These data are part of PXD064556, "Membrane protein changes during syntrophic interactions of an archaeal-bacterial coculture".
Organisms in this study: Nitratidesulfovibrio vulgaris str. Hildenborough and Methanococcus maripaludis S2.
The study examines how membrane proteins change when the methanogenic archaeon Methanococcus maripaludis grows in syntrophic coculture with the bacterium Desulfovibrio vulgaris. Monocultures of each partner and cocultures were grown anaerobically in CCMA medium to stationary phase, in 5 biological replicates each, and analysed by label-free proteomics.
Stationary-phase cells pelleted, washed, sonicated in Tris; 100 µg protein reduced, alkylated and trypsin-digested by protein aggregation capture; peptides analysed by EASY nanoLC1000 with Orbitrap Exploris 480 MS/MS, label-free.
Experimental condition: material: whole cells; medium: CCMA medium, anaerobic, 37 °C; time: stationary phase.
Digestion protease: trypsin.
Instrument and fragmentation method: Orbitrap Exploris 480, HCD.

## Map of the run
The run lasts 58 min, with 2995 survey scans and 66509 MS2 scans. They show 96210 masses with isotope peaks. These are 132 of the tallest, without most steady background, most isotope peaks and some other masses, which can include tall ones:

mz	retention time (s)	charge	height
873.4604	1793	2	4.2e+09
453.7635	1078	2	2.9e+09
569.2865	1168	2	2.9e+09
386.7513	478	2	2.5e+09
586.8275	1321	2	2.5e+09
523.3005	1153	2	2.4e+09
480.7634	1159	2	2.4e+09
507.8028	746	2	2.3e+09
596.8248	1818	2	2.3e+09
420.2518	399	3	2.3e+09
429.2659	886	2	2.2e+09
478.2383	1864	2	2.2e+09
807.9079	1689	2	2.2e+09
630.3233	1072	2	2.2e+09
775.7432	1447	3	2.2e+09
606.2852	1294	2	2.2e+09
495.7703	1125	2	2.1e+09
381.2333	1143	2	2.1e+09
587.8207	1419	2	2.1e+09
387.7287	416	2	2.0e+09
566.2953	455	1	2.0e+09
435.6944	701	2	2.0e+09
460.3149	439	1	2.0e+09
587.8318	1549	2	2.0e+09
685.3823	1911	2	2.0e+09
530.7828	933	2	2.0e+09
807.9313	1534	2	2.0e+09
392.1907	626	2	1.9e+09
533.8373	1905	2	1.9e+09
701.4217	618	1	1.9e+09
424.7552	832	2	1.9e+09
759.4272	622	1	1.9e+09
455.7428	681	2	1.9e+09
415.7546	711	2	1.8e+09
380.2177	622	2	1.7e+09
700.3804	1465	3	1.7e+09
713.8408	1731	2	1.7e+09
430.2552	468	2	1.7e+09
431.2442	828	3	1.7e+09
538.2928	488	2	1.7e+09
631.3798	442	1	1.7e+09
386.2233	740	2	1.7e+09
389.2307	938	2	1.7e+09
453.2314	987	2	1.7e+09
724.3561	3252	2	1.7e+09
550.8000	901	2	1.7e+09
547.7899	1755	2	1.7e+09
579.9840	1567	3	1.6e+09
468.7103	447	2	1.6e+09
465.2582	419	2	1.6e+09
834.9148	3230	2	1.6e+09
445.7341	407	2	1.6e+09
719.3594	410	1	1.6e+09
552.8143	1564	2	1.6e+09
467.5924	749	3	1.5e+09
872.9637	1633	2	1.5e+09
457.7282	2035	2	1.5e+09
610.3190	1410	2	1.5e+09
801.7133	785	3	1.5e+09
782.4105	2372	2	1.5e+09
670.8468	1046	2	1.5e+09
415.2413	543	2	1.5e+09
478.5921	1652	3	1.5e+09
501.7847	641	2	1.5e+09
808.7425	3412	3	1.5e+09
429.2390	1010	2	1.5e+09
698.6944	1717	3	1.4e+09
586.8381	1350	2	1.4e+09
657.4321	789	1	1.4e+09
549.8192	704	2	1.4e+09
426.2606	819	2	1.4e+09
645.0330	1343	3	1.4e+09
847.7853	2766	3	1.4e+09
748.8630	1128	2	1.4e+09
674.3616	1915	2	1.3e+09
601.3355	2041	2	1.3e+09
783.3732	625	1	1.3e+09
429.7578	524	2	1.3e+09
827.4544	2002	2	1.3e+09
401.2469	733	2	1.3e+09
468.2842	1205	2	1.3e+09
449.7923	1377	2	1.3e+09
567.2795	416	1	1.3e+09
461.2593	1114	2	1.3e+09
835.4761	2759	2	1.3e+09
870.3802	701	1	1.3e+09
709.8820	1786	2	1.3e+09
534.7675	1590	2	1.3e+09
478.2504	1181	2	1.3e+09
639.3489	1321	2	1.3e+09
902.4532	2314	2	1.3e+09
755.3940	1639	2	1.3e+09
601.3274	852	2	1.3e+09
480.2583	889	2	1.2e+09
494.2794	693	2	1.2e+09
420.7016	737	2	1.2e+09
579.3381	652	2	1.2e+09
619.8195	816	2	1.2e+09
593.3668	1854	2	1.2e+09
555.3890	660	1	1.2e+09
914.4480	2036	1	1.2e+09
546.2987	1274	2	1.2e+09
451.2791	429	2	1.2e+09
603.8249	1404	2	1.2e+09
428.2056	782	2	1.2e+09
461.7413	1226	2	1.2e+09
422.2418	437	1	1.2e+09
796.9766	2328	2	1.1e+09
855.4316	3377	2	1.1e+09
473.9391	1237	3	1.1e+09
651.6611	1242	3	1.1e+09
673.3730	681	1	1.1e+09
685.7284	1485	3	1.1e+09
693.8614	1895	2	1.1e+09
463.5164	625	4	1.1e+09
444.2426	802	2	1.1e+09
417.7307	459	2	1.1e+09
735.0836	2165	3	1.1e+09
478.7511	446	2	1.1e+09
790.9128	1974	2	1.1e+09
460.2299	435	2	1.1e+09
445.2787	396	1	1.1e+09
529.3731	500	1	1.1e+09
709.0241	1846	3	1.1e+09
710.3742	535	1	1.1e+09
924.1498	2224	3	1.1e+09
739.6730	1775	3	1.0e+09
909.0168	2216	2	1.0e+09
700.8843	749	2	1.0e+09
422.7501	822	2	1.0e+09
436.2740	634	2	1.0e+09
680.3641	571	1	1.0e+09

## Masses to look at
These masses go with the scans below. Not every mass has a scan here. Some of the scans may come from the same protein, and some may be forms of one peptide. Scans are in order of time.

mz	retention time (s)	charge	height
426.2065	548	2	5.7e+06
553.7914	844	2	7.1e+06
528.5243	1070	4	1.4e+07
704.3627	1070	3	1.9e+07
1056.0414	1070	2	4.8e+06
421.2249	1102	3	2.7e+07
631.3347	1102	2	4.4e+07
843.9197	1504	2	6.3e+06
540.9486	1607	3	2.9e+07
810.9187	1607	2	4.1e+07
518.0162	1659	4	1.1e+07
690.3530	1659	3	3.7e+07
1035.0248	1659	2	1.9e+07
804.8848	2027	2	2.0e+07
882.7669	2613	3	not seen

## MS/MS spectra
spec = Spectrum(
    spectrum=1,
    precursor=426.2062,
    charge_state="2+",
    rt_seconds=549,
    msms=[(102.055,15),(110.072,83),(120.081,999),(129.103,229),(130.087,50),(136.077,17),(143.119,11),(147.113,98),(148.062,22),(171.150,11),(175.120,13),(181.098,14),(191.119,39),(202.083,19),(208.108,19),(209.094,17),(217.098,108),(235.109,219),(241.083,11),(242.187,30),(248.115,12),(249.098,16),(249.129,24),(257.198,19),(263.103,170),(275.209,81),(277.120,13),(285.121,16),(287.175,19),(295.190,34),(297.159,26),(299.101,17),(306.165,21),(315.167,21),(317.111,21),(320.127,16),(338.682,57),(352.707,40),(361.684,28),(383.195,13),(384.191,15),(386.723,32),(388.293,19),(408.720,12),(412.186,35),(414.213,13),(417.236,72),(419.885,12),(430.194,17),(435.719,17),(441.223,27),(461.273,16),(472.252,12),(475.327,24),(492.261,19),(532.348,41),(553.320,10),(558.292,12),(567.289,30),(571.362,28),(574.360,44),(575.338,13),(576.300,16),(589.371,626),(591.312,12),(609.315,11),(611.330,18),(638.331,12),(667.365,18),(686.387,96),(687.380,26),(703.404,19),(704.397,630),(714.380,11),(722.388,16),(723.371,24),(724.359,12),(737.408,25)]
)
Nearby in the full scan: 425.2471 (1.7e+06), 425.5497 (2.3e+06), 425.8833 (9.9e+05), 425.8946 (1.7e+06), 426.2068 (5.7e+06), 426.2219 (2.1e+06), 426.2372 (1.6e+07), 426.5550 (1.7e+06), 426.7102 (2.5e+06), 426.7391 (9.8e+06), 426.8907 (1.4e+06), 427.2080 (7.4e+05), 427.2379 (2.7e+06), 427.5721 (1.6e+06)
Leading candidate: [Gln->pyro-Glu]-QEGIRHE - strong
Source protein: Iron-sulfur cluster-binding protein (DVU_1782, Q72B56, Nitratidesulfovibrio vulgaris)
Assigned peaks: 110.072 is imm H; 567.289 is b5; 361.684 is y6-H2O++; 441.223 is y3; 148.062 is y1; 306.165 is y5++; 611.330 is y5; 285.121 is y2; 102.055 is imm E; 241.083 is b2

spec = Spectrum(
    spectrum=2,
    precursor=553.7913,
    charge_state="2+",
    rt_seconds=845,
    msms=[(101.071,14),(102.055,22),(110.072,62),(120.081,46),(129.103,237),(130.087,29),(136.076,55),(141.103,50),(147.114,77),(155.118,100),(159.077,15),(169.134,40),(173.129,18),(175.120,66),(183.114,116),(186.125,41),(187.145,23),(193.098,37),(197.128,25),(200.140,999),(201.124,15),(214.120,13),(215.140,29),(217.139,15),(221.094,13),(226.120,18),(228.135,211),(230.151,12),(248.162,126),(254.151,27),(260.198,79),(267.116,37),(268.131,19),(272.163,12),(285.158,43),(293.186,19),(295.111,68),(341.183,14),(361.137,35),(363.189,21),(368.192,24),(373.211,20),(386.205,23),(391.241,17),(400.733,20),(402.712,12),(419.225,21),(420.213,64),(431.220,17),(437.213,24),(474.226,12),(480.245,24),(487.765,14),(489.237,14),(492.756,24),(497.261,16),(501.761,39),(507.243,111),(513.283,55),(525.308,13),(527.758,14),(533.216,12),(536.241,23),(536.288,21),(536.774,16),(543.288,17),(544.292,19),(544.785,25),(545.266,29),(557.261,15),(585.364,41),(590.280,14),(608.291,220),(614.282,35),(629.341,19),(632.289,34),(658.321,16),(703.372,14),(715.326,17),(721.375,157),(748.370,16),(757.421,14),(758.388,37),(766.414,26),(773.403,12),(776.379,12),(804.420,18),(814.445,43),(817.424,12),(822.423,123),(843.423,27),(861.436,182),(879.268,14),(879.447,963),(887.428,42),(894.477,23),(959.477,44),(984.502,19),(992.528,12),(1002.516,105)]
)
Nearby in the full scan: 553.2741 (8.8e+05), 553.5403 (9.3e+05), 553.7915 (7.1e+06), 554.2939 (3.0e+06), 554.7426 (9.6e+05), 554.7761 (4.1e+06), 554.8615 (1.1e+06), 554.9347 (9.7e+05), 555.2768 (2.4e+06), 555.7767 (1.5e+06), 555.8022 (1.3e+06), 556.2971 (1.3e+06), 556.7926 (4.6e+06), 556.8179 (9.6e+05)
Leading candidate: NIGTLTSGDTK - very strong
Source protein: Uncharacterized protein (MMP1021, Q6LYH0, Methanococcus maripaludis)
Assigned peaks: 200.140 is a2; 879.447 is y9; 129.103 is y1-H2O; 608.291 is y6; 228.135 is b2; 861.436 is y9-H2O; 721.375 is y7; 248.162 is y2; 822.423 is y8; 507.243 is y5; 147.114 is y1; 420.213 is y4; 285.158 is b3; 361.137 is int(TSGD); 130.087 is y1-NH3; 215.140 is int(TL); 254.151 is int(IGT-H2O); 197.128 is int(TL-H2O); 544.785 is prec-H2O++; 368.192 is b4-H2O; 187.145 is int(TL-CO); 386.205 is b4; 363.189 is y3; 373.211 is int(GTLT); 268.131 is b3-NH3; 804.420 is y8-H2O; 431.220 is y9-H2O++; 159.077 is int(GT); 489.237 is y5-H2O; 487.765 is y10-H2O++; 703.372 is y7-H2O; 590.280 is y6-H2O; 992.528 is y10; 402.712 is y8-H2O++; 272.163 is int(IGT); 230.151 is y2-H2O

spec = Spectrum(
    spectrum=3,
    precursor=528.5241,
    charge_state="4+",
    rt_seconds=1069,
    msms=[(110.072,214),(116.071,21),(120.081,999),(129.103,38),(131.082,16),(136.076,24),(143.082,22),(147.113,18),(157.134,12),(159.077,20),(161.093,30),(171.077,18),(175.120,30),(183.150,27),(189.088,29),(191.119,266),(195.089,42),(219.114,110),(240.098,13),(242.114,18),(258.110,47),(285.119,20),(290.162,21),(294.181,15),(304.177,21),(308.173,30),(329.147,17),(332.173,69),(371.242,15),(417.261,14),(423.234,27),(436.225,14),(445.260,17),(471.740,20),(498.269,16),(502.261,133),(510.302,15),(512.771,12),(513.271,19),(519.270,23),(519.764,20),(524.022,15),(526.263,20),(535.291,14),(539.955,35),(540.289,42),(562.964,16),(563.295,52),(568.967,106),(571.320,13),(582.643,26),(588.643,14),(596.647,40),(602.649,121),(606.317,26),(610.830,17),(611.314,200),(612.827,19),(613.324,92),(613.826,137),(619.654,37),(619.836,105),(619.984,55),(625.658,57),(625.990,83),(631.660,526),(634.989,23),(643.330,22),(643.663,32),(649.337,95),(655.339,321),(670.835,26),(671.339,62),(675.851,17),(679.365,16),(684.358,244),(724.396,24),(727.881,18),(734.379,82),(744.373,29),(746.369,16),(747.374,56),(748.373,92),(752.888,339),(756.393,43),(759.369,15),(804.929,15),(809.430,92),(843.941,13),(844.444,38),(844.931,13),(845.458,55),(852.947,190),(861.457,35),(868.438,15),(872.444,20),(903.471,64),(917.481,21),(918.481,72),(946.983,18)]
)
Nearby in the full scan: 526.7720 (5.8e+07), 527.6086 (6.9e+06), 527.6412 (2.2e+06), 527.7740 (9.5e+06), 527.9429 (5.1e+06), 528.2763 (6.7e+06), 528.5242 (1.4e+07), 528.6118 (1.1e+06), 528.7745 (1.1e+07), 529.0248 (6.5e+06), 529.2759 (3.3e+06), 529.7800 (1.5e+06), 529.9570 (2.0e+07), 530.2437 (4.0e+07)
Leading candidate: FASTSLHELTRQEGIRHE - very strong
Source protein: Iron-sulfur cluster-binding protein (DVU_1782, Q72B56, Nitratidesulfovibrio vulgaris)
Assigned peaks: 120.081 is imm F; 631.660 is y16+++; 752.888 is y12++; 655.339 is b17+++; 191.119 is a2; 684.358 is y11++; 110.072 is imm H; 852.947 is y14++; 613.826 is b11-H2O++ 13C; 502.261 is y12+++; 602.649 is y15+++; 219.114 is b2; 568.967 is y14+++; 619.836 is y10++; 809.430 is y13++; 613.324 is b11-H2O++; 903.471 is y15++; 563.295 is y9++; 258.110 is int(QE); 540.289 is y13+++ 13C; 539.955 is y13+++; 161.093 is int(ST-CO); 744.373 is b7; 189.088 is int(ST); 285.119 is y2; 159.077 is int(AS); 171.077 is int(ST-H2O); 946.983 is y16++; 675.851 is y11-NH3++; 610.830 is y10-H2O++; 131.082 is int(AS-CO); 868.438 is y7; 371.242 is int(LTR); 524.022 is prec-H2O++++; 843.941 is y14-H2O++; 240.098 is int(QE-H2O); 512.771 is y8++

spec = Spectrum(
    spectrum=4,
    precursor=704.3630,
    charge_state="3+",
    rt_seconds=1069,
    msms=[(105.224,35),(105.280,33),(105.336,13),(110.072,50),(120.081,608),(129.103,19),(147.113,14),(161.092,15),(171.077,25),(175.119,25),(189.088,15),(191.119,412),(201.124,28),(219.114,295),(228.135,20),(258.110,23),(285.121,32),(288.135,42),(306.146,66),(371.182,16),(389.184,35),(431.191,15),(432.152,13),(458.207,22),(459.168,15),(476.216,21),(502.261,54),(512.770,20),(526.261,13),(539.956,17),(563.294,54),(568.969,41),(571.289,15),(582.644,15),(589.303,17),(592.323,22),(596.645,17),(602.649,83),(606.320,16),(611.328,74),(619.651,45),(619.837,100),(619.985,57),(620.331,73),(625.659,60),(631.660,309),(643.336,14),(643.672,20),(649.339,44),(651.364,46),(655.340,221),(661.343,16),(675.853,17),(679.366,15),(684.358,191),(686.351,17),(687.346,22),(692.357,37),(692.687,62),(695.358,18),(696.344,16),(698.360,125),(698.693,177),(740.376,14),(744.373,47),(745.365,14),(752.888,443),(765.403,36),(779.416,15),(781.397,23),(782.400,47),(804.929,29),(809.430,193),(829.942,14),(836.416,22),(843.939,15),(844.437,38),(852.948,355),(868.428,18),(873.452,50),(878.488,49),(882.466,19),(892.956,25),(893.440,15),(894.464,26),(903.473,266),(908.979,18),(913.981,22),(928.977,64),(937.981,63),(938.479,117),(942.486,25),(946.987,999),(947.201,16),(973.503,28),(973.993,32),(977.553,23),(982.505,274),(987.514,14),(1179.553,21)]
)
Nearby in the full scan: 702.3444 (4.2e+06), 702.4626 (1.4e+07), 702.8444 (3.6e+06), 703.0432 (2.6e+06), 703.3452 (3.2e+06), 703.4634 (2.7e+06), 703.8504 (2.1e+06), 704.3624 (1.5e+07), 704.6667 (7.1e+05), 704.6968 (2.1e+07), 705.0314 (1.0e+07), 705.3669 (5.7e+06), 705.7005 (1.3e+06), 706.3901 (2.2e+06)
Same neutral mass as scan 3, at another charge and at about the same time. Shared peaks include that scan's y11++, y12++, y13++, y14++, y15++, y15+++, y16++ and y16+++.
Leading candidate: FASTSLHELTRQEGIRHE - very strong
Source protein: Iron-sulfur cluster-binding protein (DVU_1782, Q72B56, Nitratidesulfovibrio vulgaris)
Assigned peaks: 946.987 is y16++; 120.081 is imm F; 752.888 is y12++; 191.119 is a2; 852.948 is y14++; 631.660 is y16+++; 219.114 is b2; 982.505 is b17++; 903.473 is y15++; 655.340 is y17+++; 809.430 is y13++; 684.358 is y11++; 698.693 is prec-NH3+++; 698.360 is prec-H2O+++; 938.479 is y16-NH3++; 619.837 is y10++; 602.649 is y15+++; 611.328 is y5; 306.146 is b3; 937.981 is y16-H2O++; 563.294 is y9++; 110.072 is imm H; 744.373 is b7; 288.135 is b3-H2O; 844.437 is y14-NH3++; 389.184 is b4-H2O; 973.993 is b17-NH3++; 285.121 is y2; 201.124 is int(SL); 973.503 is b17-H2O++; 894.464 is y15-H2O++; 171.077 is int(ST-H2O); 258.110 is int(QE); 913.981 is b16++; 476.216 is b5-H2O; 512.770 is y8++; 868.428 is y7; 686.351 is b12++; 589.303 is b6-H2O; 189.088 is int(ST); 161.092 is int(ST-CO); 843.939 is y14-H2O++; 740.376 is y6
Probable co-eluting peptide: MDGQVLNPHEIR (2+, m/z 704.86): 175.119 is y1; 651.364 is y5; 765.403 is y6; 878.488 is y7; 977.553 is y8

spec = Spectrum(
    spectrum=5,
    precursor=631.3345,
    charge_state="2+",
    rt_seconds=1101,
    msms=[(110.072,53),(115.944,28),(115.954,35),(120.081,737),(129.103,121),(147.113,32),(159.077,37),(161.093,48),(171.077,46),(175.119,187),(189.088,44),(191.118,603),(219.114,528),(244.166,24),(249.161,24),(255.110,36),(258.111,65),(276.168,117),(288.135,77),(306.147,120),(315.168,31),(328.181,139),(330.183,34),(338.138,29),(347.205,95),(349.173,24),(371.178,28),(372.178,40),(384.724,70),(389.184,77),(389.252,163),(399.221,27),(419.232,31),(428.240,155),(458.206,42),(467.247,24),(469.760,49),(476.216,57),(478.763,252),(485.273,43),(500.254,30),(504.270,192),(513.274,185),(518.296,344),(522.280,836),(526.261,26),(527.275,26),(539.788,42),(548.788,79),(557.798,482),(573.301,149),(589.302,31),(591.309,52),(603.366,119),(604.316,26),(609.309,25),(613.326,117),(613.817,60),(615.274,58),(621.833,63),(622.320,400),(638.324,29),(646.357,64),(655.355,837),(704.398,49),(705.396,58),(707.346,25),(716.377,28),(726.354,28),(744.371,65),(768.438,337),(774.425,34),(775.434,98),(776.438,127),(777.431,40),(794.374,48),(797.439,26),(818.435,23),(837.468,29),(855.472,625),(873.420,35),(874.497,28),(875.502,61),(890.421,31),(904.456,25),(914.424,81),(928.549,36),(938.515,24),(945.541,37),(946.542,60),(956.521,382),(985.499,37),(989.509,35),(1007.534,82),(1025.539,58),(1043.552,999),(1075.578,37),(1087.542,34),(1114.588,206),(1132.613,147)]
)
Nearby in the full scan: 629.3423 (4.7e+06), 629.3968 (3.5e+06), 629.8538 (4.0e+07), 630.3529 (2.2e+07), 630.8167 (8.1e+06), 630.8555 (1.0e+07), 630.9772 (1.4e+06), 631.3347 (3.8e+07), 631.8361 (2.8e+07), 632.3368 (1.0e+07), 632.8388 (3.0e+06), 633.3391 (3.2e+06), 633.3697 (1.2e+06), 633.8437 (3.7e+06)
Compared with scan 4, the neutral mass is about 849.41 Da lighter. The peaks in common include scan 4's b2, b3 and b7. Shifted by that mass, divided by the ion's charge: scan 4's y12++ to 328.181 (y5++ here), y13++ to 384.724 (y6++ here), y14++ to 428.240 (y7++ here), y15++ to 478.763 (y8++ here), y16++ to 522.280 (y9++ here).
Leading candidate: FASTSLHELTR - very strong
Source protein: Iron-sulfur cluster-binding protein (DVU_1782, Q72B56, Nitratidesulfovibrio vulgaris)
Assigned peaks: 1043.552 is y9; 655.355 is y5; 522.280 is y9++; 120.081 is imm F; 855.472 is y7; 191.118 is a2; 219.114 is b2; 557.798 is y10++; 956.521 is y8; 518.296 is y4; 768.438 is y6; 478.763 is y8++; 1114.588 is y10; 175.119 is y1; 513.274 is y9-H2O++; 389.252 is y3; 428.240 is y7++; 328.181 is y5++; 306.147 is b3; 276.168 is y2; 548.788 is y10-H2O++; 389.184 is b4-H2O; 288.135 is b3-H2O; 384.724 is y6++; 744.371 is b7; 1025.539 is y9-H2O; 476.216 is b5-H2O; 110.072 is imm H; 469.760 is y8-H2O++; 161.093 is int(ST-CO); 171.077 is int(ST-H2O); 189.088 is int(ST); 159.077 is int(AS); 873.420 is b8; 1087.542 is b10; 589.302 is b6-H2O; 419.232 is y7-H2O++; 837.468 is y7-H2O; 638.324 is y5-NH3; 716.377 is a7; 726.354 is b7-H2O; 938.515 is y8-H2O

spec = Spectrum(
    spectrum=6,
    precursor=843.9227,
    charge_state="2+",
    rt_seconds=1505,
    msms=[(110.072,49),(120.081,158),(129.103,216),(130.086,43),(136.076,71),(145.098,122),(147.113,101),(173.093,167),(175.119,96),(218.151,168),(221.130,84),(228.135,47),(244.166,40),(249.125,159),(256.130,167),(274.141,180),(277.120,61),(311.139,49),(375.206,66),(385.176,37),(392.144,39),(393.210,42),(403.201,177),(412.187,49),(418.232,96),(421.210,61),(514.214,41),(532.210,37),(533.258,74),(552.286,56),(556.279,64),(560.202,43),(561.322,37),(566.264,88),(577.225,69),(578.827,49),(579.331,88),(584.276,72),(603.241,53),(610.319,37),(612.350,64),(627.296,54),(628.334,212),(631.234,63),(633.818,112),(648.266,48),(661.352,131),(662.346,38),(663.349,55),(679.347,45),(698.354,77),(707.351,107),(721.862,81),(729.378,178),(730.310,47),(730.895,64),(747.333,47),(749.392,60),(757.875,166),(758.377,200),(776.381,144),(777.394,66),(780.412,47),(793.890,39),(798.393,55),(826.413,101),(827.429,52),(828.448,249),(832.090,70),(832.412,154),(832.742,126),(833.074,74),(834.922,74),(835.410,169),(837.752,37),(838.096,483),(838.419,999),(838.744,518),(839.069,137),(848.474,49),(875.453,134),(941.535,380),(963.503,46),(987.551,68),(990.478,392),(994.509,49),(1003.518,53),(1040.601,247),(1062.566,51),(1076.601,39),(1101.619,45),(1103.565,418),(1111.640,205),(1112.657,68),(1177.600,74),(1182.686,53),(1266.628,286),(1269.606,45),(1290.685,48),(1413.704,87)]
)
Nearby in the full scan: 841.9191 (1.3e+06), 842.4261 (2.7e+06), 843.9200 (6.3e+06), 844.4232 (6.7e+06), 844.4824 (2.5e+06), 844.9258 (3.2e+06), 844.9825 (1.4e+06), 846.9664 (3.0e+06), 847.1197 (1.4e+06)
Leading candidate: TATFYIDVDKDAEAK - very strong
Source protein: Uncharacterized protein (MMP1021, Q6LYH0, Methanococcus maripaludis)
Assigned peaks: 1103.565 is y10; 990.478 is y9; 1266.628 is y11; 129.103 is y1-H2O; 758.377 is y7-H2O; 274.141 is b3; 403.201 is b4-H2O; 835.410 is prec-NH3++; 218.151 is y2; 173.093 is b2; 256.130 is b3-H2O; 757.875 is y13++; 120.081 is imm F; 776.381 is y7; 875.453 is y8; 661.352 is y6; 145.098 is a2; 633.818 is y11++; 707.351 is y12++; 147.113 is y1; 418.232 is y4; 566.264 is b5-H2O; 1413.704 is y12; 533.258 is y5; 584.276 is b5; 136.076 is imm Y; 556.279 is a5; 421.210 is b4; 552.286 is y10++; 412.187 is int(TFY); 679.347 is b6-H2O; 1269.606 is b11; 130.086 is y1-NH3

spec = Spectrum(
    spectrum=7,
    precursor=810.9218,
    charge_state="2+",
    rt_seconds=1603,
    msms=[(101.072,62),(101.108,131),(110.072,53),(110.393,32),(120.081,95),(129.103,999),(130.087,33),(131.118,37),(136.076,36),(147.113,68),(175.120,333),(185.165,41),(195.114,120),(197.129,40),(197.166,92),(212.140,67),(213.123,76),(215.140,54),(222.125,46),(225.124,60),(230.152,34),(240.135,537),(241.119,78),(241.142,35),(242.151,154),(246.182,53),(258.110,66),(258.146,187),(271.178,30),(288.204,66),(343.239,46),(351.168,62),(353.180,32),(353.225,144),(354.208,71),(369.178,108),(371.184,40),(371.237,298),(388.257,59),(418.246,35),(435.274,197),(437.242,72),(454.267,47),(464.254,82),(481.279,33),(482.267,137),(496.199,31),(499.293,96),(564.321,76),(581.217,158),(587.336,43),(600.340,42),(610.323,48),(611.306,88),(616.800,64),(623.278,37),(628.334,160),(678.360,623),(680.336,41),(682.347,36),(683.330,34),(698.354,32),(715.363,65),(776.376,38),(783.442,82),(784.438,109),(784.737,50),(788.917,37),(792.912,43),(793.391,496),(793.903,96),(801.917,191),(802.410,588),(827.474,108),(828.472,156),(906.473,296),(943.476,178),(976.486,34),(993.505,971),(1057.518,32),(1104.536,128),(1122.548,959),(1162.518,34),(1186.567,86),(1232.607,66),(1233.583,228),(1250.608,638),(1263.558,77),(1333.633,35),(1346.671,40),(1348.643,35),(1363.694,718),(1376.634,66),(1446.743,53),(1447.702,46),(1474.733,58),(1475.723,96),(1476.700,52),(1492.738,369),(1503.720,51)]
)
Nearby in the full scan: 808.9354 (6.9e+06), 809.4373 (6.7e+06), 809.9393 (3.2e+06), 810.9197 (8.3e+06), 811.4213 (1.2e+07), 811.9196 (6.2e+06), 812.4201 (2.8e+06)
Leading candidate: KELQESLDNEFLR - very strong
Source protein: Iron-sulfur cluster-binding protein (DVU_3033, Q726S3, Nitratidesulfovibrio vulgaris)
Assigned peaks: 993.505 is y8; 1122.548 is y9; 1363.694 is y11; 1250.608 is y10; 678.360 is y5; 802.410 is prec-NH3++; 240.135 is b2-H2O; 793.391 is y6; 1492.738 is y12; 175.120 is y1; 906.473 is y7; 1233.583 is y10-NH3; 435.274 is y3; 801.917 is prec-H2O++; 258.146 is b2; 943.476 is b8; 628.334 is b5; 242.151 is int(LQ); 482.267 is b4-NH3; 101.108 is a1; 1104.536 is y9-H2O; 499.293 is b4; 1475.723 is y12-NH3; 120.081 is imm F; 611.306 is b5-NH3; 1186.567 is b10; 241.119 is b2-NH3; 564.321 is y4; 354.208 is b3-NH3; 288.204 is y2; 258.110 is int(QE); 1232.607 is y10-H2O; 715.363 is b6; 616.800 is y10-H2O++; 101.072 is imm Q; 1474.733 is y12-H2O; 610.323 is b5-H2O; 343.239 is a3; 600.340 is a5; 1346.671 is y11-NH3; 682.347 is y11++; 418.246 is y3-NH3; 1333.633 is b11; 230.152 is a2; 976.486 is y8-NH3; 481.279 is b4-H2O; 1057.518 is b9; 271.178 is y2-NH3

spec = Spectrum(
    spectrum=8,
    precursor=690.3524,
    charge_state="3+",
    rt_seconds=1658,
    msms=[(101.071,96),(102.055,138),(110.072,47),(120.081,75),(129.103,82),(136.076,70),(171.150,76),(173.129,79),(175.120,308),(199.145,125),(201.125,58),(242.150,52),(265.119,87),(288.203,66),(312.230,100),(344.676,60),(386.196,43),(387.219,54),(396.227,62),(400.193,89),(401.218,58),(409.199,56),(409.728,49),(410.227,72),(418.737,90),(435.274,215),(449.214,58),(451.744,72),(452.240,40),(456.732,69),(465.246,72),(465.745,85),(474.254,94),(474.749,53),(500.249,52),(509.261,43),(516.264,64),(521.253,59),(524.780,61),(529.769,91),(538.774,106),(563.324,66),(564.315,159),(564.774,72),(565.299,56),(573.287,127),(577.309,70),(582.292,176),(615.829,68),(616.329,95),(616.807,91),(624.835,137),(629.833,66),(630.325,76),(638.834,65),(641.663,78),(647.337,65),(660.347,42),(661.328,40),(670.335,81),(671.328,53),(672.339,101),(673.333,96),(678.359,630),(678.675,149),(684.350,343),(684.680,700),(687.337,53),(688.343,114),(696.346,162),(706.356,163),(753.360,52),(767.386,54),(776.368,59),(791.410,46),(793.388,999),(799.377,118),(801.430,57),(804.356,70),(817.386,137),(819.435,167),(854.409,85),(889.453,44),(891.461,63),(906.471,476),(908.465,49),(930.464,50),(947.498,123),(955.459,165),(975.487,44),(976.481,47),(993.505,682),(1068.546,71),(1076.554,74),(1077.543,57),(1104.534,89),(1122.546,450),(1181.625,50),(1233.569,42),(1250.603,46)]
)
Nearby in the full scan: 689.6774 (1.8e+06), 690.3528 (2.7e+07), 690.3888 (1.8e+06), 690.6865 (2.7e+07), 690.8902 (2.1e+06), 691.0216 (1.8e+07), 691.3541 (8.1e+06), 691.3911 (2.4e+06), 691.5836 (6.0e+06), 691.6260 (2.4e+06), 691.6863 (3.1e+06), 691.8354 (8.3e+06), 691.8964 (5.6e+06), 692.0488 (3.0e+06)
Relative to scan 7, the neutral mass is about 448.21 Da heavier. Shared peaks include scan 7's y3, y4, y5, y6, y7, y8, y9 and y10. Shifted by that mass: that scan's b2 to 706.356 (b5 here), b4 to 947.498 (b7 here), b5 to 1076.554 (b8 here).
Leading candidate: EYRKELQESLDNEFLR - very strong
Source protein: Iron-sulfur cluster-binding protein (DVU_3033, Q726S3, Nitratidesulfovibrio vulgaris)
Assigned peaks: 793.388 is y6; 684.680 is prec-NH3+++; 993.505 is y8; 678.359 is y5; 906.471 is y7; 1122.546 is y9; 684.350 is prec-H2O+++; 175.120 is y1; 435.274 is y3; 582.292 is b9++; 819.435 is b6; 706.356 is b5; 696.346 is b11++; 564.315 is y4; 102.055 is a1; 573.287 is b9-H2O++; 947.498 is b7; 688.343 is b5-H2O; 538.774 is b8++; 101.071 is imm Q; 474.254 is b7++; 529.769 is b8-H2O++; 616.807 is y10-H2O++; 1104.534 is y9-H2O; 265.119 is a2; 465.745 is b7-NH3++; 173.129 is int(SL-CO); 630.325 is b10-NH3++; 120.081 is imm F; 1076.554 is b8; 410.227 is b6++; 465.246 is b7-H2O++; 136.076 is imm Y; 577.309 is b4; 288.203 is y2; 629.833 is b10-H2O++; 638.834 is b10++; 647.337 is y15+++; 344.676 is b5-H2O++; 776.368 is y6-NH3; 449.214 is b3; 201.125 is int(SL); 401.218 is b6-H2O++; 801.430 is b6-H2O; 687.337 is b11-H2O++; 753.360 is b12++; 242.150 is int(LQ); 930.464 is b7-NH3; 976.481 is y8-NH3; 1250.603 is y10; 975.487 is y8-H2O; 889.453 is y7-NH3; 660.347 is y5-H2O; 1233.569 is y10-NH3; 661.328 is y5-NH3
Probable co-eluting peptide: VVLLTSGM[Oxidation]PAFTK (2+, m/z 690.39): 199.145 is b2; 312.230 is b3; 563.324 is y5; 854.409 is y8; 955.459 is y9; 1068.546 is y10; 1181.625 is y11

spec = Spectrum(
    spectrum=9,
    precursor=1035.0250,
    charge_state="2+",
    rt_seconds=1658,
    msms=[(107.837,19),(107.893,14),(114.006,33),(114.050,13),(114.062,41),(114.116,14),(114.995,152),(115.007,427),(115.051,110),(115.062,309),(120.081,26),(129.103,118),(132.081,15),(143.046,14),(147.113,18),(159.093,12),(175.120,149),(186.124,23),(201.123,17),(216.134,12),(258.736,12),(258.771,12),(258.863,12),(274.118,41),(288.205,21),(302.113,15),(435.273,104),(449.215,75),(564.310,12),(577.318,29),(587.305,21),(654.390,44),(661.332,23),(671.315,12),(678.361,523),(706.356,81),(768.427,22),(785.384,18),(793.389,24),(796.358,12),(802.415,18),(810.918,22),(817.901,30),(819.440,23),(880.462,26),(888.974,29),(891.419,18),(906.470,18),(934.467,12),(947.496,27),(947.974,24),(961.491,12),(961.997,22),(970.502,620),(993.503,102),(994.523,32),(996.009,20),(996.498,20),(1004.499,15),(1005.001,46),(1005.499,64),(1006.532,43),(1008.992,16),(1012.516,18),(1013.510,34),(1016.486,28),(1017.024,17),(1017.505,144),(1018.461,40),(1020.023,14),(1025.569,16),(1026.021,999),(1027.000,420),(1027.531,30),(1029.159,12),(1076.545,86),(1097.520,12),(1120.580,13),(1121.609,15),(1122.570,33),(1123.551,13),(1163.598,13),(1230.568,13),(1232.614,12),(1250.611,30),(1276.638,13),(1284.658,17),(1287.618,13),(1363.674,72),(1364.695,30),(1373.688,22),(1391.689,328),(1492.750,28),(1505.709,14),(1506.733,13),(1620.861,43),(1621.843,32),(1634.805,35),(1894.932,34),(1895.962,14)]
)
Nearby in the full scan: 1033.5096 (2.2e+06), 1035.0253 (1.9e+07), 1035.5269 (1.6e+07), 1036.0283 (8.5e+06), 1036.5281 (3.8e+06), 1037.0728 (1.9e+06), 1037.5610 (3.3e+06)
The same neutral mass as scan 8, at another charge and at about the same time. The peaks in common include that scan's y2, y3, y4, y5, y6, y7, y8 and y10.
Leading candidate: EYRKELQESLDNEFLR - very strong
Source protein: Iron-sulfur cluster-binding protein (DVU_3033, Q726S3, Nitratidesulfovibrio vulgaris)
Assigned peaks: 1026.021 is prec-H2O++; 970.502 is y15++; 678.361 is y5; 1391.689 is b11; 175.120 is y1; 435.273 is y3; 993.503 is y8; 1076.545 is b8; 706.356 is b5; 449.215 is b3; 1363.674 is y11; 1894.932 is b15; 1250.611 is y10; 817.901 is b13++; 577.318 is b4; 888.974 is y14++; 1492.750 is y12; 947.496 is b7; 120.081 is imm F; 880.462 is y14-NH3++; 947.974 is b15++; 793.389 is y6; 661.332 is y5-NH3; 819.440 is b6; 810.918 is y13++; 961.997 is y15-NH3++; 1373.688 is b11-H2O; 288.205 is y2; 802.415 is b6-NH3; 906.470 is y7; 891.419 is b14++; 201.123 is int(SL); 1505.709 is b12; 1276.638 is b10; 564.310 is y4; 1232.614 is y10-H2O; 961.491 is y15-H2O++

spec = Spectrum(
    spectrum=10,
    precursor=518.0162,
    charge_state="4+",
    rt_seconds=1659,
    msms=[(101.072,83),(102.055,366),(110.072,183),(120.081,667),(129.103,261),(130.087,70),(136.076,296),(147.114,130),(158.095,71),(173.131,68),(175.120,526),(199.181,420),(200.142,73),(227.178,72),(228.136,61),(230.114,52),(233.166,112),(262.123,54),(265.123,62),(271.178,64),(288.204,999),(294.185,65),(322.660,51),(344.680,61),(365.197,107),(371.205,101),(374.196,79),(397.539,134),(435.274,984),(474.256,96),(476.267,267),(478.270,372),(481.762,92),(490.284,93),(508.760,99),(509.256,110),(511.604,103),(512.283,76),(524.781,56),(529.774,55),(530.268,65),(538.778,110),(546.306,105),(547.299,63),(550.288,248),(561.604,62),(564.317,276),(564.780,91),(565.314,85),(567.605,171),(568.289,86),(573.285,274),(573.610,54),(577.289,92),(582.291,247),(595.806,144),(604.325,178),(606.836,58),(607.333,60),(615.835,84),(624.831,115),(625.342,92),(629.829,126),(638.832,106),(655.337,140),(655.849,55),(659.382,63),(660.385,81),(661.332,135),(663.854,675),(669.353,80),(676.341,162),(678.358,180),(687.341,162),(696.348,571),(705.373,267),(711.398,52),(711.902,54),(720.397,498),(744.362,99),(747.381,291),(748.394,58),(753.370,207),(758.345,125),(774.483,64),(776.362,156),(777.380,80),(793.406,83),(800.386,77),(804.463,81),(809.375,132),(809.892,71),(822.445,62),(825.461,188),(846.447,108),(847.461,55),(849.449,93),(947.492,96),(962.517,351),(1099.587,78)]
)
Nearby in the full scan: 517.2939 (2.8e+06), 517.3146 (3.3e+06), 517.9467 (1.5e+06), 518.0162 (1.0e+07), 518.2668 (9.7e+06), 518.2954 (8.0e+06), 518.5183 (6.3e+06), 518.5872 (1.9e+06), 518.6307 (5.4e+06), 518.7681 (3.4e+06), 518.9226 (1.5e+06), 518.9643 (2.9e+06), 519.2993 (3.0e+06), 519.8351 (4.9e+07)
The same neutral mass as scan 9, at another charge and at about the same time. Shared peaks include scan 9's b7, y1, y2, y3, y4 and y5.
Leading candidate: EYRKELQESLDNEFLR - very strong
Source protein: Iron-sulfur cluster-binding protein (DVU_3033, Q726S3, Nitratidesulfovibrio vulgaris)
Assigned peaks: 288.204 is y2; 435.274 is y3; 120.081 is imm F; 696.348 is b11++; 175.120 is y1; 102.055 is a1; 136.076 is imm Y; 564.317 is y4; 573.285 is b9-H2O++; 582.291 is b9++; 753.370 is b12++; 678.358 is y5; 687.341 is b11-H2O++; 776.362 is y6-NH3; 661.332 is y5-NH3; 809.375 is b13-NH3++; 629.829 is b10-H2O++; 538.778 is b8++; 638.832 is b10++; 546.306 is y4-H2O; 744.362 is b12-H2O++; 947.492 is b7; 474.256 is b7++; 101.072 is imm Q; 158.095 is y1-NH3; 271.178 is y2-NH3; 529.774 is b8-H2O++

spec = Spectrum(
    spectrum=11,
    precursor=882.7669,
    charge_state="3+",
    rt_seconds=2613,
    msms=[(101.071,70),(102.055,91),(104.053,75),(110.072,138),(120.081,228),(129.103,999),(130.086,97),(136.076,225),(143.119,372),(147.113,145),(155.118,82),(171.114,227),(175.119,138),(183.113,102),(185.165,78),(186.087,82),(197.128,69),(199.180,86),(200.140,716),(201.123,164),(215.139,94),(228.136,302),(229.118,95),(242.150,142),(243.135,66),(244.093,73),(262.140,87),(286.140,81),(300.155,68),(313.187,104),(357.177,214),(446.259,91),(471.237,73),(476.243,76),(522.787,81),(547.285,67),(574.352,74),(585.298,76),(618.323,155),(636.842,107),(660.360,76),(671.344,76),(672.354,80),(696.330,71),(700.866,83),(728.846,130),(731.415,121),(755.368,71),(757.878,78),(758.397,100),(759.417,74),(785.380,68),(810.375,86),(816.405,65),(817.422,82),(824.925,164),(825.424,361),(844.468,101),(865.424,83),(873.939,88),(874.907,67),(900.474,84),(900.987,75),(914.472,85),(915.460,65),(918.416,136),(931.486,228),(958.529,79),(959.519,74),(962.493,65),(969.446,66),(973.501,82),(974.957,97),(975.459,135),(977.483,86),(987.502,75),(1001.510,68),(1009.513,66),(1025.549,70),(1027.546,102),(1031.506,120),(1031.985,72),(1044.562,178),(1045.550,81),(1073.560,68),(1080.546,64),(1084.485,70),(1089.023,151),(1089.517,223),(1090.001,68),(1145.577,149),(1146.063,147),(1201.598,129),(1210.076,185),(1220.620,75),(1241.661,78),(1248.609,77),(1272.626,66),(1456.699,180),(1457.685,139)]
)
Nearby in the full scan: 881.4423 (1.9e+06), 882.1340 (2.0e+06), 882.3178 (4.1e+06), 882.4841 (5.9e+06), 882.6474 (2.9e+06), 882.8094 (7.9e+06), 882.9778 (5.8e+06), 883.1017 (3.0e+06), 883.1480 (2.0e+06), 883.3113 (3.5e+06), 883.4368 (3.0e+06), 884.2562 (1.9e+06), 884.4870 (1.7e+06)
Leading candidate: NIEIDLLSEYPFKDSWSNSNFK - very strong
Source protein: Uncharacterized protein (MMP1021, Q6LYH0, Methanococcus maripaludis)
Assigned peaks: 129.103 is y1-H2O; 200.140 is a2; 228.136 is b2; 120.081 is imm F; 136.076 is imm Y; 1089.517 is y18++ 13C; 357.177 is b3; 1210.076 is y20++; 1456.699 is y12; 1089.023 is y18++; 1145.577 is y19++; 147.113 is y1; 918.416 is y15++; 975.459 is y16++ 13C; 728.846 is y12++; 1031.506 is y17++; 1027.546 is b9; 974.957 is y16++; 130.086 is y1-NH3; 102.055 is imm E; 873.939 is b15-H2O++; 810.375 is y13++; 585.298 is b5; 696.330 is y6; 1084.485 is y9; 874.907 is y14++; 969.446 is y8; 1009.513 is b9-H2O

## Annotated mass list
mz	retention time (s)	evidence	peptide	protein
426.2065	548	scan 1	[Gln->pyro-Glu]-QEGIRHE	Iron-sulfur cluster-binding protein (Q72B56)
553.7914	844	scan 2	NIGTLTSGDTK	Uncharacterized protein (Q6LYH0)
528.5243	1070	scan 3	FASTSLHELTRQEGIRHE	Iron-sulfur cluster-binding protein (Q72B56)
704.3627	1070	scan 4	FASTSLHELTRQEGIRHE	Iron-sulfur cluster-binding protein (Q72B56)
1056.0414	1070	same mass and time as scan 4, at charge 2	FASTSLHELTRQEGIRHE	Iron-sulfur cluster-binding protein (Q72B56)
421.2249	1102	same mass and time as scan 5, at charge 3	FASTSLHELTR	Iron-sulfur cluster-binding protein (Q72B56)
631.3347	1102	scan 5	FASTSLHELTR	Iron-sulfur cluster-binding protein (Q72B56)
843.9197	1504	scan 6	TATFYIDVDKDAEAK	Uncharacterized protein (Q6LYH0)
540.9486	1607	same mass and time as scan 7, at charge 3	KELQESLDNEFLR	Iron-sulfur cluster-binding protein (Q726S3)
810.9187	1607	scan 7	KELQESLDNEFLR	Iron-sulfur cluster-binding protein (Q726S3)
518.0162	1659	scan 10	EYRKELQESLDNEFLR	Iron-sulfur cluster-binding protein (Q726S3)
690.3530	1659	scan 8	EYRKELQESLDNEFLR	Iron-sulfur cluster-binding protein (Q726S3)
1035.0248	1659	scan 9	EYRKELQESLDNEFLR	Iron-sulfur cluster-binding protein (Q726S3)
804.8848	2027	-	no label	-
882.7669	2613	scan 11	NIEIDLLSEYPFKDSWSNSNFK	Uncharacterized protein (Q6LYH0)

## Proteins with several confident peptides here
- Scans 1, 3, 4 and 5: 3 peptides of Iron-sulfur cluster-binding protein (DVU_1782, Q72B56, Nitratidesulfovibrio vulgaris). These scans cover residues 458-475 of its 475 residues.
- Scans 2, 6 and 11: 3 peptides of Uncharacterized protein (MMP1021, Q6LYH0, Methanococcus maripaludis). These scans cover residues 295-342 of its 523 residues.
- Scans 7, 8, 9 and 10: 2 peptides of Iron-sulfur cluster-binding protein (DVU_3033, Q726S3, Nitratidesulfovibrio vulgaris). These scans cover residues 9-24 of its 717 residues.